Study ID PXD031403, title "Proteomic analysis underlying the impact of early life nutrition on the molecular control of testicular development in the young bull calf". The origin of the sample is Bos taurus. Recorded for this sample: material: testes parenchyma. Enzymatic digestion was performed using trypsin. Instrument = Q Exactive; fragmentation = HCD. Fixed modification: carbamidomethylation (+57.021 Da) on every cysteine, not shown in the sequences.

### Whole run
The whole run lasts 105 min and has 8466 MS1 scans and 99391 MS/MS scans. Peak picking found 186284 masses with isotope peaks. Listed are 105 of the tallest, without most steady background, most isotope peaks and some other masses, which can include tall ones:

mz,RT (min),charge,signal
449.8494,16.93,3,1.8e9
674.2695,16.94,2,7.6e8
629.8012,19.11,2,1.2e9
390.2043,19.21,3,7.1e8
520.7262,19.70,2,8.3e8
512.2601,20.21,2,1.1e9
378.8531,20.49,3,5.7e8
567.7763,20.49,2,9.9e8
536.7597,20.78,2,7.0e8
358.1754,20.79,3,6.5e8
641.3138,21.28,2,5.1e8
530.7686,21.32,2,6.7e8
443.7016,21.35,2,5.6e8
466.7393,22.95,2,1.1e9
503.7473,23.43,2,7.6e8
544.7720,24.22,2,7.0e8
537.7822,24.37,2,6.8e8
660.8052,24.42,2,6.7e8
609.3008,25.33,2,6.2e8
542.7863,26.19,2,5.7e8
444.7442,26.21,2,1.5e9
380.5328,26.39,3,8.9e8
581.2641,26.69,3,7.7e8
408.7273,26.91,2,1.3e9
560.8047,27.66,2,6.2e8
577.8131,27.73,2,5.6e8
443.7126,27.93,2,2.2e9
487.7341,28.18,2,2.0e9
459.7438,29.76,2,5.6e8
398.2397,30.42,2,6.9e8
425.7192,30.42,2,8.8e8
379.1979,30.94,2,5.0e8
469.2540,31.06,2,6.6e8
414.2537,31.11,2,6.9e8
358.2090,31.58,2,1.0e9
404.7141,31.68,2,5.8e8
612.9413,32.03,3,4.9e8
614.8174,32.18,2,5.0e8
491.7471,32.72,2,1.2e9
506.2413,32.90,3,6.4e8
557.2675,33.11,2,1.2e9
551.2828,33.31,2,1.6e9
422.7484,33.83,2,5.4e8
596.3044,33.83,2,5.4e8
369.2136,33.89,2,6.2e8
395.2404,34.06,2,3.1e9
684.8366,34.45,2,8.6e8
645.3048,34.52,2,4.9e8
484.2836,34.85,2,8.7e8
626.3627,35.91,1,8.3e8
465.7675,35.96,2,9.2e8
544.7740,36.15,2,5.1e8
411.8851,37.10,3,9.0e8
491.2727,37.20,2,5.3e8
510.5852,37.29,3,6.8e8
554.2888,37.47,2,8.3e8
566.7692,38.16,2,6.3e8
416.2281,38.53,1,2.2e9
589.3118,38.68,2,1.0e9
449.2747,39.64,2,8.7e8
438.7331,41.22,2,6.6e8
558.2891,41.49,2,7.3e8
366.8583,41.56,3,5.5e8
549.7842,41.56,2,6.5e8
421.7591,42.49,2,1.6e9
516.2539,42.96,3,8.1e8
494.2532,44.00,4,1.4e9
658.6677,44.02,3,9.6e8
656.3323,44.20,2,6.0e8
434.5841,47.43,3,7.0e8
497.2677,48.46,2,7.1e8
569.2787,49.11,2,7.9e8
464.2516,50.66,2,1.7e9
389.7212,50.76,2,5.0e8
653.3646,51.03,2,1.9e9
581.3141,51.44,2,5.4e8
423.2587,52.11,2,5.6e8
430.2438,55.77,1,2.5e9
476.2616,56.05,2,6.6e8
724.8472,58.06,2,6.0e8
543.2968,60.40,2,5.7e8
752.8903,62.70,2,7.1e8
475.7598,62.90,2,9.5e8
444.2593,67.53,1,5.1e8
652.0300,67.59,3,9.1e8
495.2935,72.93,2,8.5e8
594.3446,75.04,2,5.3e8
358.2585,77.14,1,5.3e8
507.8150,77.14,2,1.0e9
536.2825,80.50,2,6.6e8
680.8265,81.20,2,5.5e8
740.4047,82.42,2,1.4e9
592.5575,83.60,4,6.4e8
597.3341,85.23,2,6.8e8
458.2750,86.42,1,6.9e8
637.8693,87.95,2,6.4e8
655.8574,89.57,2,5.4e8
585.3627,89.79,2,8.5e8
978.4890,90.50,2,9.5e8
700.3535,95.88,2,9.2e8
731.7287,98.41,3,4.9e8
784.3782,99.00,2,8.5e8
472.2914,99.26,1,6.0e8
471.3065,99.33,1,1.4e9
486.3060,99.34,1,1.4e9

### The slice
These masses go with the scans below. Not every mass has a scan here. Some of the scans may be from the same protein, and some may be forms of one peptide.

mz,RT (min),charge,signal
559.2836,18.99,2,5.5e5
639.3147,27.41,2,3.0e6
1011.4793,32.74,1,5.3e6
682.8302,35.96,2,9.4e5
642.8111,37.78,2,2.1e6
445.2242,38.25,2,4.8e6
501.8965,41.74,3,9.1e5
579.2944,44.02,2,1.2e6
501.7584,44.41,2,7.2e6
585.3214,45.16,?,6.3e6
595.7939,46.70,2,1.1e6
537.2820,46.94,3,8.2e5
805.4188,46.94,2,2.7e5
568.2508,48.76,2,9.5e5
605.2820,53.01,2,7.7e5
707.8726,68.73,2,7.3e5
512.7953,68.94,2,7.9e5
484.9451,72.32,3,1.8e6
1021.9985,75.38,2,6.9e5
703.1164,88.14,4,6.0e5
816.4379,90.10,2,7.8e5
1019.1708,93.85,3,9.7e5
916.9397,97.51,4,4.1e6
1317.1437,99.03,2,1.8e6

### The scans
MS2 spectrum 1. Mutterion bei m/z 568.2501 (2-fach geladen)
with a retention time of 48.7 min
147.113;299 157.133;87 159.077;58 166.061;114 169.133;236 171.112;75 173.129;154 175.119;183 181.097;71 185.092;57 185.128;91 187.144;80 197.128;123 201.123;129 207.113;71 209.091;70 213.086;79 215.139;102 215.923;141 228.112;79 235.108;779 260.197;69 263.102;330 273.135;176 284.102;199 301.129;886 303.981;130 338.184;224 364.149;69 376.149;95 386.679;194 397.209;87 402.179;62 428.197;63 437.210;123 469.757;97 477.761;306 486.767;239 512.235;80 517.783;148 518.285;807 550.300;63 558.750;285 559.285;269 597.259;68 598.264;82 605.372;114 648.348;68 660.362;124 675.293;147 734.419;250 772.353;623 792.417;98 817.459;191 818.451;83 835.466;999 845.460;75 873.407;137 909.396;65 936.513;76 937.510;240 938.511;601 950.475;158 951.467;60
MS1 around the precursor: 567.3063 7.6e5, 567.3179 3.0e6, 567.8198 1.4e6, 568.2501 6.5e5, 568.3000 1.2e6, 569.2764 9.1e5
Putative IDs:
#1 DFTPYDYSK 0.99
Labelled peaks: 147.11 (y1+); 235.11 (a2+); 263.10 (b2+); 364.15 (b3+); 376.15 (int PYD); 386.68 (y6++); 397.21 (y3+); 428.20 (y7-H2O++); 437.21 (y7++); 512.24 (y4+); 675.29 (y5+); 772.35 (y6+); 873.41 (y7+)

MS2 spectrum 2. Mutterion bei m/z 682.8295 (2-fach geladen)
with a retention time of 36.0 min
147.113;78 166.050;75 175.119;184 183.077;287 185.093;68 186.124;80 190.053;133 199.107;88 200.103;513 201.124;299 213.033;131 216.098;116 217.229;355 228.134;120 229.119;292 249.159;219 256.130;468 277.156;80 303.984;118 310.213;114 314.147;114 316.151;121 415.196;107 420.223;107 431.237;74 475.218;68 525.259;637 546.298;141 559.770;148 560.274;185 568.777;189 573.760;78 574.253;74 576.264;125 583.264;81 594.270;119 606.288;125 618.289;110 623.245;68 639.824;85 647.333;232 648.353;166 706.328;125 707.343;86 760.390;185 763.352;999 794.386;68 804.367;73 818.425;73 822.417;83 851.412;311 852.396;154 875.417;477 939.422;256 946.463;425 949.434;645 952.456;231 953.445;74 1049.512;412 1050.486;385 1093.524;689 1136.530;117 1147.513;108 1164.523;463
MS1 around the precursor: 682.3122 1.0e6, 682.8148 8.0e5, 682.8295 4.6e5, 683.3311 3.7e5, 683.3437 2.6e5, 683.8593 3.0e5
Putative IDs:
#1 DLSPTGSISDSSAK 0.99
Labelled peaks: 147.11 (y1+); 201.12 (a2+); 229.12 (b2+); 256.13 (int PTG); 316.15 (b3+); 525.26 (y11++); 559.77 (y12-H2O++); 560.27 (y12-H2O++ iso1); 568.78 (y12++); 576.26 (y6-H2O+); 594.27 (y6+); 794.39 (y8+); 851.41 (y9+); 952.46 (y10+); 1049.51 (y11+); 1136.53 (y12+); 1147.51 (b12+)
Looks chimeric with: AQNTWGCGNSLR (2+), giving 175.12 (y1+); 200.10 (b2+); 314.15 (b3+); 415.20 (b4+); 546.30 (y5+); 706.33 (y6+); 763.35 (y7+); 949.43 (y8+); 1050.49 (y9+); 1164.52 (y10+)

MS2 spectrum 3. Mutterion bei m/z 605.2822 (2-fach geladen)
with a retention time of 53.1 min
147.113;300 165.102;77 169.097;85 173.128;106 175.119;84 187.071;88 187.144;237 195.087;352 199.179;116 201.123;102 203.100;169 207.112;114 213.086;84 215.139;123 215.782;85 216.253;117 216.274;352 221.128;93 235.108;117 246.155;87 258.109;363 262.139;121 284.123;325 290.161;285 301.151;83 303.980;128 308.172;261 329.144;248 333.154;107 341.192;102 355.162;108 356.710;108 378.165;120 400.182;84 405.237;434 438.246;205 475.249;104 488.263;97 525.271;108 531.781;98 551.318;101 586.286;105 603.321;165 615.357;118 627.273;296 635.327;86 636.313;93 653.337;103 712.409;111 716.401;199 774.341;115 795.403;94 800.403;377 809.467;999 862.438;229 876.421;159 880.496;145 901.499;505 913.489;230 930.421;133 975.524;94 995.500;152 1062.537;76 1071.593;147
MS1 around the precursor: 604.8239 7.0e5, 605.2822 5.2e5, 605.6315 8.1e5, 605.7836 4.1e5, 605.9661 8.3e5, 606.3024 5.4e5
Putative IDs:
#1 EGFCLQNVDK 0.90
Labelled peaks: 147.11 (y1+); 187.07 (b2+); 262.14 (y2+); 475.25 (y4+); 586.29 (y5-NH3+); 876.42 (y7+)
Looks chimeric with: ADAAAPPPPFVR (2+), giving 175.12 (y1+); 258.11 (b3+); 329.14 (b4+); 400.18 (b5+); 615.36 (y5+); 712.41 (y6+); 809.47 (y7+); 880.50 (y8+)

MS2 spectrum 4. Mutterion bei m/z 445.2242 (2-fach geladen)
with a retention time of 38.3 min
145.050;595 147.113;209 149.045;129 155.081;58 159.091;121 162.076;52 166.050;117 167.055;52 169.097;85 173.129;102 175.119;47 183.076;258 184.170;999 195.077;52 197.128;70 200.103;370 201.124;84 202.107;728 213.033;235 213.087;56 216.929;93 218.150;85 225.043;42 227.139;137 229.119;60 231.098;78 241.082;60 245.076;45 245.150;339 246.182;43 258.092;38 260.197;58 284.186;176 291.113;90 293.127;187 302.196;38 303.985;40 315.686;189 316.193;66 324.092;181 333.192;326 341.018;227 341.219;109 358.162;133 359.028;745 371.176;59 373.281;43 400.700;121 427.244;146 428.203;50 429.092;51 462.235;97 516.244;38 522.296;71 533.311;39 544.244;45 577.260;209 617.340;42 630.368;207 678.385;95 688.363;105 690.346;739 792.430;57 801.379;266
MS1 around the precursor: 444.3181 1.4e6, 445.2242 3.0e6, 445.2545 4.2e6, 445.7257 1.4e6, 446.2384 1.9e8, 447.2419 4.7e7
Putative IDs:
#1 AQLDEWK 0.99
Labelled peaks: 147.11 (y1+); 159.09 (W immonium); 183.08 (b2-NH3+); 200.10 (b2+); 333.19 (y2+); 358.16 (int LDE); 400.70 (y6-H2O++); 462.24 (y3+); 544.24 (int LDEW); 577.26 (y4+); 690.35 (y5+); 801.38 (y6-NH3+)

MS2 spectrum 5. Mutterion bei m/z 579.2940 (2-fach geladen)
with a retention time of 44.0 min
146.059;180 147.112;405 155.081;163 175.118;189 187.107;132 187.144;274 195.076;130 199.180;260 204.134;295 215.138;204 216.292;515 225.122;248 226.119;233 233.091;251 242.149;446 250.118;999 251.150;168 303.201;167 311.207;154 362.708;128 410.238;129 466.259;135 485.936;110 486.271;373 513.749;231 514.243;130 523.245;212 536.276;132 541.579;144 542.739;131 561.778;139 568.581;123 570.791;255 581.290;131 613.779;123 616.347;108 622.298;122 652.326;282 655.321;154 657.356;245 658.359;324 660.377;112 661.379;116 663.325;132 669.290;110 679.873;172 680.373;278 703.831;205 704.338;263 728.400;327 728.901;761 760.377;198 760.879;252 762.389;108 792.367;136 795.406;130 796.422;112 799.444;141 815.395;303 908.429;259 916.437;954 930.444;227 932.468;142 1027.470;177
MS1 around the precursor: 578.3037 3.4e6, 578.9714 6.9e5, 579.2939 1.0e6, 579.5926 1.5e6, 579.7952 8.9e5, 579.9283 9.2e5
Putative IDs:
#1 IQTYADYVGK 0.99
Labelled peaks: 147.11 (y1+); 187.11 (y2-NH3+); 204.13 (y2+); 225.12 (b2-NH3+); 242.15 (b2+); 303.20 (y3+); 466.26 (y4+); 513.75 (y9-H2O++); 514.24 (y9-NH3++); 581.29 (y5+); 652.33 (y6+); 815.40 (y7+); 916.44 (y8+); 1027.47 (y9-NH3+)

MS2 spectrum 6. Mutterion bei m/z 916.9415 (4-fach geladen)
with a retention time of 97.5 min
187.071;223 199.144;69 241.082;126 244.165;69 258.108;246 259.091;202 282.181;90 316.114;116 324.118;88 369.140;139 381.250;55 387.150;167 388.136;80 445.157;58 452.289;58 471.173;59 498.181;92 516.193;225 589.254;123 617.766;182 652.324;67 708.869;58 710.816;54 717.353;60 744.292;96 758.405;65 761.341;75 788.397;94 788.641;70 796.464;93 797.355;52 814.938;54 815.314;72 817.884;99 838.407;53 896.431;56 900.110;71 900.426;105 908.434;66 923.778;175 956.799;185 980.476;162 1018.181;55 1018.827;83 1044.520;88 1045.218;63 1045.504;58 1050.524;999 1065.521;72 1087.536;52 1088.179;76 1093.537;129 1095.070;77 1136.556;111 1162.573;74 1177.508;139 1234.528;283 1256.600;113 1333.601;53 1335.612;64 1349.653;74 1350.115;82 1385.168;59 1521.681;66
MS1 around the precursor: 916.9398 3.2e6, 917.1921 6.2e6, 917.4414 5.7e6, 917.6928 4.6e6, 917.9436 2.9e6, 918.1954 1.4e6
Putative IDs:
#1 AGEEEPLAVAWSTHGPADLVLTSVGPQ[Deamidated]HAGTYSCR 0.85
Labelled peaks: 187.07 (int GE); 241.08 (int EE-H2O); 258.11 (b3+); 259.09 (int EE); 282.18 (int PLA); 316.11 (int GEE); 369.14 (b4-H2O+); 381.25 (int PLAV); 387.15 (b4+); 388.14 (int EEE); 445.16 (int GEEE); 452.29 (int PLAVA); 498.18 (b5-H2O+); 516.19 (b5+); 589.25 (y10++); 617.77 (y11++); 710.82 (y13++); 761.34 (y14++); 797.36 (b8+); 817.88 (y15++); 896.43 (b9+); 900.11 (y25+++); 923.78 (y26+++); 956.80 (y27+++); 980.48 (y28+++); 1018.18 (y29+++); 1050.52 (y30+++); 1065.52 (y20++); 1093.54 (y31+++); 1136.56 (y32+++); 1162.57 (y22++); 1177.51 (y10+); 1234.53 (y11+); 1256.60 (y24++); 1333.60 (y12+); 1349.65 (y25++); 1385.17 (y26++); 1521.68 (y14+)

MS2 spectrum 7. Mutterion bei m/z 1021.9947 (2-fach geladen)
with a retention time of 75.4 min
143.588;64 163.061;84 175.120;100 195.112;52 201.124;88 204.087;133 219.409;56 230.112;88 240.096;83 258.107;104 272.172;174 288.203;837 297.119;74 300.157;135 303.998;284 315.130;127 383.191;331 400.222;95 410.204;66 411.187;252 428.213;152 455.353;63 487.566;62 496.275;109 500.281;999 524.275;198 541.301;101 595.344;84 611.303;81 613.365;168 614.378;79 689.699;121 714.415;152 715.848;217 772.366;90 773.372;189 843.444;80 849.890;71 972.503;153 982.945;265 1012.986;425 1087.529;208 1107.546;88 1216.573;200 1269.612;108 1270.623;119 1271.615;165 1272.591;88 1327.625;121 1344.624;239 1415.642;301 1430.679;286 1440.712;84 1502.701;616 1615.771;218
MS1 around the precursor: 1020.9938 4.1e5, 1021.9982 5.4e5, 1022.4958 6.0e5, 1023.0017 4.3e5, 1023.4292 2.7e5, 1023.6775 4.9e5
Putative IDs:
#1 QEGLLSAQEDEETLPDIR 0.99
Labelled peaks: 175.12 (y1+); 201.12 (int LS); 230.11 (a2+); 240.10 (b2-H2O+); 258.11 (b2+); 288.20 (y2+); 297.12 (b3-H2O+); 300.16 (int EGL); 315.13 (b3+); 400.22 (a4+); 410.20 (b4-H2O+); 411.19 (b4-NH3+); 428.21 (b4+); 500.28 (y4+); 524.28 (b5-NH3+); 541.30 (b5+); 611.30 (b6-NH3+); 613.37 (y5+); 714.42 (y6+); 843.44 (y7+); 972.50 (y8+); 1012.99 (precursor-H2O++); 1087.53 (y9+); 1216.57 (y10+); 1327.63 (y11-NH3+); 1344.62 (y11+); 1415.64 (y12+); 1502.70 (y13+); 1615.77 (y14+)

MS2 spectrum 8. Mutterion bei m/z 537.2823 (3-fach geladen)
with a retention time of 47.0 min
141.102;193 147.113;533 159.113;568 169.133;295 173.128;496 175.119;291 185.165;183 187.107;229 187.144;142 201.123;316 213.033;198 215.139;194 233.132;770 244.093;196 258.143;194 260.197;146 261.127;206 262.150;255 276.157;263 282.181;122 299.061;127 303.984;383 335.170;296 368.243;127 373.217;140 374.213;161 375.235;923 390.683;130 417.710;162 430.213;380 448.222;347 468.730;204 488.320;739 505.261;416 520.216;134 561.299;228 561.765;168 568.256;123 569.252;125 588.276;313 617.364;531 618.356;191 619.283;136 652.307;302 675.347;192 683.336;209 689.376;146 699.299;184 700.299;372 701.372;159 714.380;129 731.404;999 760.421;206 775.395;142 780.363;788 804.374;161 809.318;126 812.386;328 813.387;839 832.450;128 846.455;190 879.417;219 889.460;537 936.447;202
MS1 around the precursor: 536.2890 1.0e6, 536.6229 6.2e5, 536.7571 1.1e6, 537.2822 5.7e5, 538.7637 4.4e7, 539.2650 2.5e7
Putative IDs:
#1 SLQHGEQVNEILSR 0.99
Labelled peaks: 173.13 (a2+); 175.12 (y1+); 201.12 (b2+); 262.15 (y2+); 375.24 (y3+); 390.68 (b7++); 488.32 (y4+); 561.77 (b10++); 617.36 (y5+); 652.31 (b6+); 714.38 (y6-NH3+); 731.40 (y6+); 780.36 (b7+)

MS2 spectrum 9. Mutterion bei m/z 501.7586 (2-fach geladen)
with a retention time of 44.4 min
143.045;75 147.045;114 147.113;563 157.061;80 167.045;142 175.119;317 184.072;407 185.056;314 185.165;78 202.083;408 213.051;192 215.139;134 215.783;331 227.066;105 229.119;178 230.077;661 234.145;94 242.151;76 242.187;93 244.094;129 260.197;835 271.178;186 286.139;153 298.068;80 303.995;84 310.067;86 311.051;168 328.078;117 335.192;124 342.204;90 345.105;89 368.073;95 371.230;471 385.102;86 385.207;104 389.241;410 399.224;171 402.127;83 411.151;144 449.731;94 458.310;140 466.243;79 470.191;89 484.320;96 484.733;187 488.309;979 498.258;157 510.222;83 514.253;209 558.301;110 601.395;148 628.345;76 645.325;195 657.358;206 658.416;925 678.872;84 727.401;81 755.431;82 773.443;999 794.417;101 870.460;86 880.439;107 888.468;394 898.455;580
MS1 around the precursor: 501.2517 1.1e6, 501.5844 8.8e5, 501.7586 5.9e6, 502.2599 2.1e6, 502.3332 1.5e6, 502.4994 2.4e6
Putative IDs:
#1 NDDGLVEIK 0.99
Labelled peaks: 147.11 (y1+); 202.08 (a2+); 213.05 (b2-NH3+); 229.12 (int VE); 230.08 (b2+); 242.19 (y2-H2O+); 260.20 (y2+); 286.14 (int DGL); 328.08 (b3-NH3+); 342.20 (int LVE); 345.11 (b3+); 371.23 (y3-H2O+); 385.10 (b4-NH3+); 385.21 (int DGLV); 389.24 (y3+); 399.22 (int GLVE); 402.13 (b4+); 488.31 (y4+); 601.40 (y5+); 658.42 (y6+); 755.43 (y7-H2O+); 773.44 (y7+); 870.46 (y8-H2O+); 888.47 (y8+)

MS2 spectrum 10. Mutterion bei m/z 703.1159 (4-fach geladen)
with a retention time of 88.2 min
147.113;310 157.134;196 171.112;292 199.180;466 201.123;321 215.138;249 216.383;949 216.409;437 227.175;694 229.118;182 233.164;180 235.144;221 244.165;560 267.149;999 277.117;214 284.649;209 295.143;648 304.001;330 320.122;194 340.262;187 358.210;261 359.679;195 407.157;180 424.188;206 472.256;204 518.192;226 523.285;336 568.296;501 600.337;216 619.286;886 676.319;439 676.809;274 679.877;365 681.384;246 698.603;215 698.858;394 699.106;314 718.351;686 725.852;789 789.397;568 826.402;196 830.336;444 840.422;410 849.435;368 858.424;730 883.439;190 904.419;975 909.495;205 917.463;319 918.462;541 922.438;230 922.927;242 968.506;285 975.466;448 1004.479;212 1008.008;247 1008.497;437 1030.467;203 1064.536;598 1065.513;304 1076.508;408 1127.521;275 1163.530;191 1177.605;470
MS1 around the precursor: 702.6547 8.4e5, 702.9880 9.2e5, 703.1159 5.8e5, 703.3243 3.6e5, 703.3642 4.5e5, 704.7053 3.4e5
Putative IDs:
#1 ERPQDRPEDLDVPPALADLIHQQR picked at isotope +1 0.90
Labelled peaks: 284.65 (y4++); 568.30 (y4+); 676.32 (b11++); 679.88 (y12++); 681.38 (y5+); 698.60 (precursor-NH3++++); 698.86 (precursor-NH3++++ iso1); 699.11 (precursor-NH3++++ iso2); 725.85 (b12++); 858.42 (b15++); 909.50 (y7+); 1008.01 (b18++); 1008.50 (b8+); 1064.54 (b19++)

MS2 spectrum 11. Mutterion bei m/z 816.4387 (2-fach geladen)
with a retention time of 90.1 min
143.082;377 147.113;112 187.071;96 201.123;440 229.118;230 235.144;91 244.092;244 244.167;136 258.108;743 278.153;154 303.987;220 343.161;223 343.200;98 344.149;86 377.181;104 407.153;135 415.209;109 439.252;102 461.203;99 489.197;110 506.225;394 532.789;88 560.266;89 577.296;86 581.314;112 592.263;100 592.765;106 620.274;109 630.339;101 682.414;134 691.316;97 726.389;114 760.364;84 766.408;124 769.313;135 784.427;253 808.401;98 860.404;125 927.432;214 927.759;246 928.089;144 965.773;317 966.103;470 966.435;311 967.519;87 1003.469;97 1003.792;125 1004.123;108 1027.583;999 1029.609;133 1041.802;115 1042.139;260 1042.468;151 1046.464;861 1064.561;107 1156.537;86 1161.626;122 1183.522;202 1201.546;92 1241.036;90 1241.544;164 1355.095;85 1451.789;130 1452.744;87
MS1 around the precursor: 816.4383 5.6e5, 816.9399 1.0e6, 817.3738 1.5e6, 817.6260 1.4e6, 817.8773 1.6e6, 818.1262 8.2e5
Putative IDs:
#1 VYNEVPTFPLEVPK 0.90
Labelled peaks: 147.11 (y1+); 235.14 (a2+); 244.17 (y2+); 377.18 (b3+); 489.20 (b4-NH3+); 506.23 (b4+); 682.41 (y6+); 1027.58 (y9+)

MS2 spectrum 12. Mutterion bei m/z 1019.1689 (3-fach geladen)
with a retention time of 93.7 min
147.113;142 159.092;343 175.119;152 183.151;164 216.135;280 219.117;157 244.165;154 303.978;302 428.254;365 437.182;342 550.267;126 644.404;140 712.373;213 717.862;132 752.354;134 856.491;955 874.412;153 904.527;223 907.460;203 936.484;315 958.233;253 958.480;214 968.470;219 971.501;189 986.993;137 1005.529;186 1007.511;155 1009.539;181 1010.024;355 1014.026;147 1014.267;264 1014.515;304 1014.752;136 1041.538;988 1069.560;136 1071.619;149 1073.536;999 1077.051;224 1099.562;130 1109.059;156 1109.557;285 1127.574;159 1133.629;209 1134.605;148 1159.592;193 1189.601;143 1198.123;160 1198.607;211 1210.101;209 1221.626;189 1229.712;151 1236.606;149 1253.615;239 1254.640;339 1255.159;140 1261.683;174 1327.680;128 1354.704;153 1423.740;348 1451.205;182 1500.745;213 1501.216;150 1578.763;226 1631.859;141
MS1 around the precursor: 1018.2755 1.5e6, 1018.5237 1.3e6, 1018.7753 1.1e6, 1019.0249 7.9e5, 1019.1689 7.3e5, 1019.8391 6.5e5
Putative IDs:
#1 SYWLSTTAPLPM[Oxidation]M[Oxidation]PVAEEDIRPYISR 0.90
Labelled peaks: 159.09 (W immonium); 175.12 (y1+); 437.18 (b3+); 550.27 (b4+); 904.53 (y7+); 968.47 (y16++); 1041.54 (y18-CH4SO++); 1073.54 (y18++); 1077.05 (y19-CH4SO++); 1109.06 (y19++); 1109.56 (y19++ iso1); 1127.57 (y20-CH4SO++); 1159.59 (y20++); 1210.10 (y21++); 1221.63 (y22-CH4SO++); 1253.62 (y22++)

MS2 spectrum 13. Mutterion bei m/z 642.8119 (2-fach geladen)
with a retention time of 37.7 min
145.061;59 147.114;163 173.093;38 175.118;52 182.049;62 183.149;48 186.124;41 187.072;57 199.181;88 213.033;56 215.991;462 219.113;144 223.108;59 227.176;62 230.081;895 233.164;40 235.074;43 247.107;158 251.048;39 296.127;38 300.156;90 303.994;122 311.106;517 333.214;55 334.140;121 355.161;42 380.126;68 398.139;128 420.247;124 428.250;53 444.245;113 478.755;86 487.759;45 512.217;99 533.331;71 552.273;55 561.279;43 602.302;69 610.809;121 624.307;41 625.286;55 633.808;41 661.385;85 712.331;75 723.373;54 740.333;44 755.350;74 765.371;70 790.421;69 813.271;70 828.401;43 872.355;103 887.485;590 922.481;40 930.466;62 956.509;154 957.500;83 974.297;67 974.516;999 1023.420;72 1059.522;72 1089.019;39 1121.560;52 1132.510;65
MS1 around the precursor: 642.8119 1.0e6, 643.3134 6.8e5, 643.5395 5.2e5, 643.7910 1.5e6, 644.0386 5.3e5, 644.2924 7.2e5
Putative IDs:
#1 YM[Oxidation]SPEQLSSVK 0.99
Labelled peaks: 147.11 (y1+); 235.07 (int M[Oxidation]S); 247.11 (b2-CH4SO+); 311.11 (b2+); 333.21 (y3+); 334.14 (b3-CH4SO+); 355.16 (int PEQ); 380.13 (b3-H2O+); 398.14 (b3+); 420.25 (y4+); 444.25 (y8++); 478.76 (y9-H2O++); 487.76 (y9++); 533.33 (y5+); 552.27 (y10-H2O++); 561.28 (y10++); 610.81 (precursor-CH4SO++); 633.81 (precursor-H2O++); 661.39 (y6+); 790.42 (y7+); 887.49 (y8+); 956.51 (y9-H2O+); 957.50 (y9-NH3+); 974.52 (y9+); 1121.56 (y10+)

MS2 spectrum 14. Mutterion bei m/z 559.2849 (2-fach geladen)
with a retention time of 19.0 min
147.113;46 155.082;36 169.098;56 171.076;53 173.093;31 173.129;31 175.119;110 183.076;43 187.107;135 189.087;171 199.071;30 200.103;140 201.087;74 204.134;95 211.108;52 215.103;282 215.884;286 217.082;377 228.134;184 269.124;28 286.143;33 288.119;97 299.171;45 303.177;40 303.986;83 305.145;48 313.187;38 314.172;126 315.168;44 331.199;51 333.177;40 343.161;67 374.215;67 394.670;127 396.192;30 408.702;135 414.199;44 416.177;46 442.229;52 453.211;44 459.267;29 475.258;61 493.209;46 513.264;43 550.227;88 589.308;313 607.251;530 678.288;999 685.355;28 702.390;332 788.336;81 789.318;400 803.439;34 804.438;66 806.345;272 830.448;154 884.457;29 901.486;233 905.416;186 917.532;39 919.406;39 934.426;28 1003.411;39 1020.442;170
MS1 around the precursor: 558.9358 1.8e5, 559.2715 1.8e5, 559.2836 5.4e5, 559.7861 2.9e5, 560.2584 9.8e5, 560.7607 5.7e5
Putative IDs:
#1 SEAQINTAQR 0.99
Labelled peaks: 175.12 (y1+); 189.09 (a2+); 199.07 (b2-H2O+); 217.08 (b2+); 288.12 (b3+); 303.18 (y2+); 313.19 (int AQI); 374.22 (y3+); 416.18 (b4+); 475.26 (y4+); 589.31 (y5+); 702.39 (y6+); 830.45 (y7+); 884.46 (y8-NH3+); 901.49 (y8+)
Looks chimeric with: VDVQAGGCEGK (2+), giving 147.11 (y1+); 204.13 (y2+); 215.10 (b2+); 314.17 (b3+); 333.18 (y3+); 442.23 (b4+); 493.21 (y4+); 513.26 (b5+); 550.23 (y5+); 607.25 (y6+); 678.29 (y7+); 806.35 (y8+); 905.42 (y9+); 1020.44 (y10+)

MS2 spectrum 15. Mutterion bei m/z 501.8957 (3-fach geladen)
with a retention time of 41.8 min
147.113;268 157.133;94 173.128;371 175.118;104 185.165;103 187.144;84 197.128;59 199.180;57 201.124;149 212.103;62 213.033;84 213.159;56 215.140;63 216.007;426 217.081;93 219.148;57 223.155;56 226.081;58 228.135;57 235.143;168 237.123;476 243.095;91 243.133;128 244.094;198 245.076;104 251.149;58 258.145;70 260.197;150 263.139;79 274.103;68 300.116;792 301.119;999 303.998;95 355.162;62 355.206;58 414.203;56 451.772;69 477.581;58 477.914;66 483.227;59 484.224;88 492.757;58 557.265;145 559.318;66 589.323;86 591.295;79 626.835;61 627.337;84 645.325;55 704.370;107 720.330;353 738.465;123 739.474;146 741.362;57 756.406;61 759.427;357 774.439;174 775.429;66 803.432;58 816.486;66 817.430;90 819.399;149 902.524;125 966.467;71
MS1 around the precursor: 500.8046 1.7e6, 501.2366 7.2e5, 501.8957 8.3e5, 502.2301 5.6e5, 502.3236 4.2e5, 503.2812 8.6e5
Putative IDs:
#1 TYGSEFVYSDHAK 0.99
Labelled peaks: 147.11 (y1+); 201.12 (y2-NH3+); 237.12 (a2+); 355.21 (y3+); 557.27 (y5+); 720.33 (y6+); 819.40 (y7+); 966.47 (y8+)

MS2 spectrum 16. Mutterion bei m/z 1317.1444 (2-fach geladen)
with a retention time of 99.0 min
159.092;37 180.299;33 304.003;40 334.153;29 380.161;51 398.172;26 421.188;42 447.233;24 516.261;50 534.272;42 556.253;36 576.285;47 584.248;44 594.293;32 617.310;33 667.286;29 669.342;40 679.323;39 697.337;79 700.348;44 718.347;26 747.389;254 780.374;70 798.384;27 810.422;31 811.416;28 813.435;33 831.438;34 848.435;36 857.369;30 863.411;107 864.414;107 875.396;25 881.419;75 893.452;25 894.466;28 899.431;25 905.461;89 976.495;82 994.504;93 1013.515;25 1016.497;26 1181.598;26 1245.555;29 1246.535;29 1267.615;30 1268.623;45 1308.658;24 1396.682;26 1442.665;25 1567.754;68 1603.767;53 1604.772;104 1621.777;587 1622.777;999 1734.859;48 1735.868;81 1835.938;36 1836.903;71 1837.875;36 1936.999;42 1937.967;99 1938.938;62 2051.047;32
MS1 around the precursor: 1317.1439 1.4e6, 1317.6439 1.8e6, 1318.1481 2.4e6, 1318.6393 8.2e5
Putative IDs:
#1 YSFWLTTIPEQSFQGTP[Oxidation]SADTLK 0.35
Labelled peaks: 159.09 (W immonium); 334.15 (int FW); 380.16 (b3-H2O+); 398.17 (b3+); 421.19 (int SFW); 534.27 (int SFWL); 556.25 (a4+); 584.25 (b4+); 617.31 (y6-NH3+); 669.34 (a5+); 679.32 (b5-H2O+); 697.34 (b5+); 747.39 (y7+); 780.37 (b6-H2O+); 798.38 (b6+); 848.44 (y8+); 881.42 (b7-H2O+); 899.43 (b7+); 905.46 (y9+); 994.50 (b8-H2O+); 1016.50 (y10-NH3+); 1267.62 (y12+); 1268.62 (y12+ iso1); 1603.77 (y15-H2O+); 1621.78 (y15+); 1622.78 (y15+ iso1); 1734.86 (y16+); 1735.87 (y16+ iso1)

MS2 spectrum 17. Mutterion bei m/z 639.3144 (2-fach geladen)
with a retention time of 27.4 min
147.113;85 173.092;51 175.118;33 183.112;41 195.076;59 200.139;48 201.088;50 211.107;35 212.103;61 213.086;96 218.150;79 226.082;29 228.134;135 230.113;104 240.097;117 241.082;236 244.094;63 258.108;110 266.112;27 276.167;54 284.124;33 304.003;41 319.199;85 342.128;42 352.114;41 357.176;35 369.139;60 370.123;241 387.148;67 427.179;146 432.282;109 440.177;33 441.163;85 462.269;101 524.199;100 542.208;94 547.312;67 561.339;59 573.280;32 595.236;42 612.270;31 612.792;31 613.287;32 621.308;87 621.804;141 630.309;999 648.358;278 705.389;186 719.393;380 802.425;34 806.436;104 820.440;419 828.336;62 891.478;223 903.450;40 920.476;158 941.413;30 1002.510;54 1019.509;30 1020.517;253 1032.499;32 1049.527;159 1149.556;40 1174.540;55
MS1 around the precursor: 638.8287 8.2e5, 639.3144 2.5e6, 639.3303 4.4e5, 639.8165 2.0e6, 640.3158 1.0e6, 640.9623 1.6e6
Putative IDs:
#1 QEEATATDLTAK 0.99
Labelled peaks: 147.11 (y1+); 173.09 (int AT); 200.14 (y2-H2O+); 201.09 (int EA); 218.15 (y2+); 230.11 (a2+); 240.10 (b2-H2O+); 241.08 (b2-NH3+); 258.11 (b2+); 319.20 (y3+); 369.14 (b3-H2O+); 370.12 (b3-NH3+); 387.15 (b3+); 432.28 (y4+); 440.18 (b4-H2O+); 441.16 (b4-NH3+); 542.21 (b5-NH3+); 547.31 (y5+); 630.31 (precursor-H2O++); 648.36 (y6+); 719.39 (y7+); 802.43 (y8-H2O+); 820.44 (y8+); 828.34 (b8-H2O+); 891.48 (y9+); 941.41 (b9-H2O+); 1002.51 (y10-H2O+); 1020.52 (y10+); 1149.56 (y11+)
Looks chimeric with: INENTGSVSVTR (2+), giving 175.12 (y1+); 228.13 (b2+); 276.17 (y2+); 357.18 (b3+); 462.27 (y4+); 561.34 (y5+); 705.39 (y7+); 806.44 (y8+); 920.48 (y9+); 1049.53 (y10+)

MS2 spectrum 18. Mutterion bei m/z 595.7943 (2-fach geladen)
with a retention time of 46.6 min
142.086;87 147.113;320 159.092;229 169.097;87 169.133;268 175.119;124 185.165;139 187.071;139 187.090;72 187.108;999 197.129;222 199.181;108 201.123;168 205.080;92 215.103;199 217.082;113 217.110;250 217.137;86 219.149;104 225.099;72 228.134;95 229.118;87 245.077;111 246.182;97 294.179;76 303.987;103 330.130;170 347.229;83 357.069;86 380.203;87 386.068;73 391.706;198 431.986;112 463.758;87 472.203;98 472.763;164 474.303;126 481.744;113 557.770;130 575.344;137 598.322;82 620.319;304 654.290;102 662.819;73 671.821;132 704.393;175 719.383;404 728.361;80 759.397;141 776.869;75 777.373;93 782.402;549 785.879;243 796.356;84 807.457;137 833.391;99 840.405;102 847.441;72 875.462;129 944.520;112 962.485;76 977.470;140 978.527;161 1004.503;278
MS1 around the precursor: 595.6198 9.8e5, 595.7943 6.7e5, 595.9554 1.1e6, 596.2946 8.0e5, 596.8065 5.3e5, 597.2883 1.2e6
Putative IDs:
#1 GEEGVVGFSGPR 0.90
Labelled peaks: 175.12 (y1+); 187.07 (b2+); 472.20 (b5+); 620.32 (y6+); 719.38 (y7+); 875.46 (y9+); 1004.50 (y10+)

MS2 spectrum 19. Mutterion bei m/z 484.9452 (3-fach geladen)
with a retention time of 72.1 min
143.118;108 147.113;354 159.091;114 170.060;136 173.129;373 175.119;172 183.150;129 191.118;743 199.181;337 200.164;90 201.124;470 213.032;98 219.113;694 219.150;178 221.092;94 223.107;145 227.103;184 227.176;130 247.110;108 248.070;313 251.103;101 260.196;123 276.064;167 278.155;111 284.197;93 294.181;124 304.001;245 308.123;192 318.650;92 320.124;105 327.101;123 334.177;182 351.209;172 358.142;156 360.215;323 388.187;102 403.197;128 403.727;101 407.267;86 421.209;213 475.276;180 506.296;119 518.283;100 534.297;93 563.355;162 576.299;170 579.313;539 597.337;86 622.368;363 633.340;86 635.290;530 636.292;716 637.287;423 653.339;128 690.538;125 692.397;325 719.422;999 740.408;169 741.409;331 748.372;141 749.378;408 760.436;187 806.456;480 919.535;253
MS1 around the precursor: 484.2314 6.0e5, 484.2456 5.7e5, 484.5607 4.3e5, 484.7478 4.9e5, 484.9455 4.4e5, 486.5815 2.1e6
Putative IDs:
#1 LSYGLLSPPQLHK 0.99
Labelled peaks: 147.11 (y1+); 173.13 (a2+); 201.12 (b2+); 284.20 (int GLL); 308.12 (int SYG); 334.18 (int YGL); 360.22 (y6++); 403.20 (b4-H2O+); 403.73 (y7++); 421.21 (b4+); 506.30 (a5+); 534.30 (b5+); 622.37 (y5+); 719.42 (y6+); 806.46 (y7+); 919.54 (y8+)

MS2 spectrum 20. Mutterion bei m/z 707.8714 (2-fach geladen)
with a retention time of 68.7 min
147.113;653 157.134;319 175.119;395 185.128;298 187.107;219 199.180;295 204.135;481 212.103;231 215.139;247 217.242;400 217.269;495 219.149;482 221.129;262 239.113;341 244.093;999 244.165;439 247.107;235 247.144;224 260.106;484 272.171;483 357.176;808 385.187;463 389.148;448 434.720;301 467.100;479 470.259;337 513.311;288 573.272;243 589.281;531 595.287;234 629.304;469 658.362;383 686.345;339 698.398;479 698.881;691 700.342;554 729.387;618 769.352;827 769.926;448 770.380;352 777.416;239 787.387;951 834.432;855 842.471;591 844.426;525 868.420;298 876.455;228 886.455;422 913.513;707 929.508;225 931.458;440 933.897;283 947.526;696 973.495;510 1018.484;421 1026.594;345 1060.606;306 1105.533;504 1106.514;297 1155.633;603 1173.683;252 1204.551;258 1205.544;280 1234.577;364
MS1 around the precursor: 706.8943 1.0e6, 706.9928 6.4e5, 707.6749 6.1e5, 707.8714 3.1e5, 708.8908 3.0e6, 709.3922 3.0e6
Putative IDs:
#1 MQELALSEGALPR 0.99
Labelled peaks: 175.12 (y1+); 260.11 (b2+); 272.17 (y2+); 389.15 (b3+); 513.31 (y5+); 573.27 (b5+); 729.39 (y7+); 842.47 (y8+); 913.51 (y9+); 1026.59 (y10+); 1155.63 (y11+)
Looks chimeric with: HTFSGVASVESSSGEAFHVGK (3+), giving 147.11 (y1+); 204.14 (y2+); 239.11 (b2+); 629.30 (b6+); 658.36 (y6+); 700.34 (b7+); 844.43 (y8+); 931.46 (y9+)

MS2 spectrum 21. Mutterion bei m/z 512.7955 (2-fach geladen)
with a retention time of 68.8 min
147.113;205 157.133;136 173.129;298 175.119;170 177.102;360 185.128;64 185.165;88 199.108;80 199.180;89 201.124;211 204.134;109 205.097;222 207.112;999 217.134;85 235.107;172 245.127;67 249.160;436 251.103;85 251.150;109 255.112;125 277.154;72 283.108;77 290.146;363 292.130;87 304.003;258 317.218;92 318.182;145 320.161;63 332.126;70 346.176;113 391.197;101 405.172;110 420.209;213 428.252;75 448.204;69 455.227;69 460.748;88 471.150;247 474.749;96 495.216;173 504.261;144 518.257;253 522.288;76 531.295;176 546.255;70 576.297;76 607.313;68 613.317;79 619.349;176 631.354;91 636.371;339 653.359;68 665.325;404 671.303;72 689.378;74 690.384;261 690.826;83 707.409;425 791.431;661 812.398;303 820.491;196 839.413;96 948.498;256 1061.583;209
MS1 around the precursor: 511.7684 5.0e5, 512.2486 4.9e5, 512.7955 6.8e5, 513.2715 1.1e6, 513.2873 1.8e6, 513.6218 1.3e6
Putative IDs:
#1 GFLAGYVVAK 0.99
Labelled peaks: 147.11 (y1+); 177.10 (a2+); 201.12 (y2-NH3+); 205.10 (b2+); 292.13 (int AGY); 317.22 (y3+); 318.18 (b3+); 320.16 (int GYV); 391.20 (int AGYV); 619.35 (y6-NH3+); 636.37 (y6+); 690.38 (y7-NH3+); 707.41 (y7+); 820.49 (y8+)
Looks chimeric with: NPFFLDDR (2+), giving 175.12 (y1+); 290.15 (y2+); 405.17 (y3+); 518.26 (y4+); 665.33 (y5+); 812.40 (y6+)

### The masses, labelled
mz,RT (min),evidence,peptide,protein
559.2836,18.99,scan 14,SEAQINTAQR,DDX27
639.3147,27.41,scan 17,QEEATATDLTAK,MKRN1
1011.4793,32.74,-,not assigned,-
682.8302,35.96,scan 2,DLSPTGSISDSSAK,PARN
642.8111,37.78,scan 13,YM[Oxidation]SPEQLSSVK,EIF2AK2
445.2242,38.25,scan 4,AQLDEWK,RBM25
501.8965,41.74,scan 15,TYGSEFVYSDHAK,DNAJC13
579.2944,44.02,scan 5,IQTYADYVGK,PARN
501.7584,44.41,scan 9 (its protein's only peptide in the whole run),NDDGLVEIK,MATR3 (rests on one peptide)
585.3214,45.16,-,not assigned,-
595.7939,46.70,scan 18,GEEGVVGFSGPR,COL4A2
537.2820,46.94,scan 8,SLQHGEQVNEILSR,DNAJC13
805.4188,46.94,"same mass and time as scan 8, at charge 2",SLQHGEQVNEILSR,DNAJC13
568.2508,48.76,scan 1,DFTPYDYSK,EXOSC10
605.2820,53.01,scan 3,EGFCLQNVDK,RPS6KA5
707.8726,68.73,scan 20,MQELALSEGALPR,DNAJC13
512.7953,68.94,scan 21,GFLAGYVVAK,SLC35A4
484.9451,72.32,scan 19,LSYGLLSPPQLHK,ENPP1
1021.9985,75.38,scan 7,QEGLLSAQEDEETLPDIR,EXOSC10
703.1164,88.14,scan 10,ERPQDRPEDLDVPPALADLIHQQR picked at isotope +1,EXOSC10
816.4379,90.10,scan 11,VYNEVPTFPLEVPK,DNAJC13
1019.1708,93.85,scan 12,SYWLSTTAPLPM[Oxidation]M[Oxidation]PVAEEDIRPYISR,COL4A2
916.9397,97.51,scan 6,AGEEEPLAVAWSTHGPADLVLTSVGPQ[Deamidated]HAGTYSCR,A1BG
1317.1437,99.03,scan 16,YSFWLTTIPEQSFQGTP[Oxidation]SADTLK (only a guess),"COL4A2, if the peptide is right"

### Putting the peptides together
- Scans 1, 7 and 10: 3 peptides of Exosome complex component 10 (EXOSC10, E1BMZ5). These scans cover residues 222-245, 634-651 and 866-874 of its 937 residues.
- Scans 2 and 5: 2 peptides of Poly(A)-specific ribonuclease PARN (PARN, P69341). These scans cover residues 506-515 and 617-630 of its 638 residues.
- Scans 8, 11, 15 and 20: 4 peptides of DnaJ heat shock protein family (Hsp40) member C13 (DNAJC13, A0AAA9SZH0). These scans cover residues 659-671, 1731-1743, 1754-1767 and 2228-2241 of its 2302 residues.
- Scans 12 and 18: 2 peptides of Collagen type IV alpha 2 chain (COL4A2, F1N7Q7). These scans cover residues 293-304 and 1562-1587 of its 1710 residues. Scan 16 may belong here too.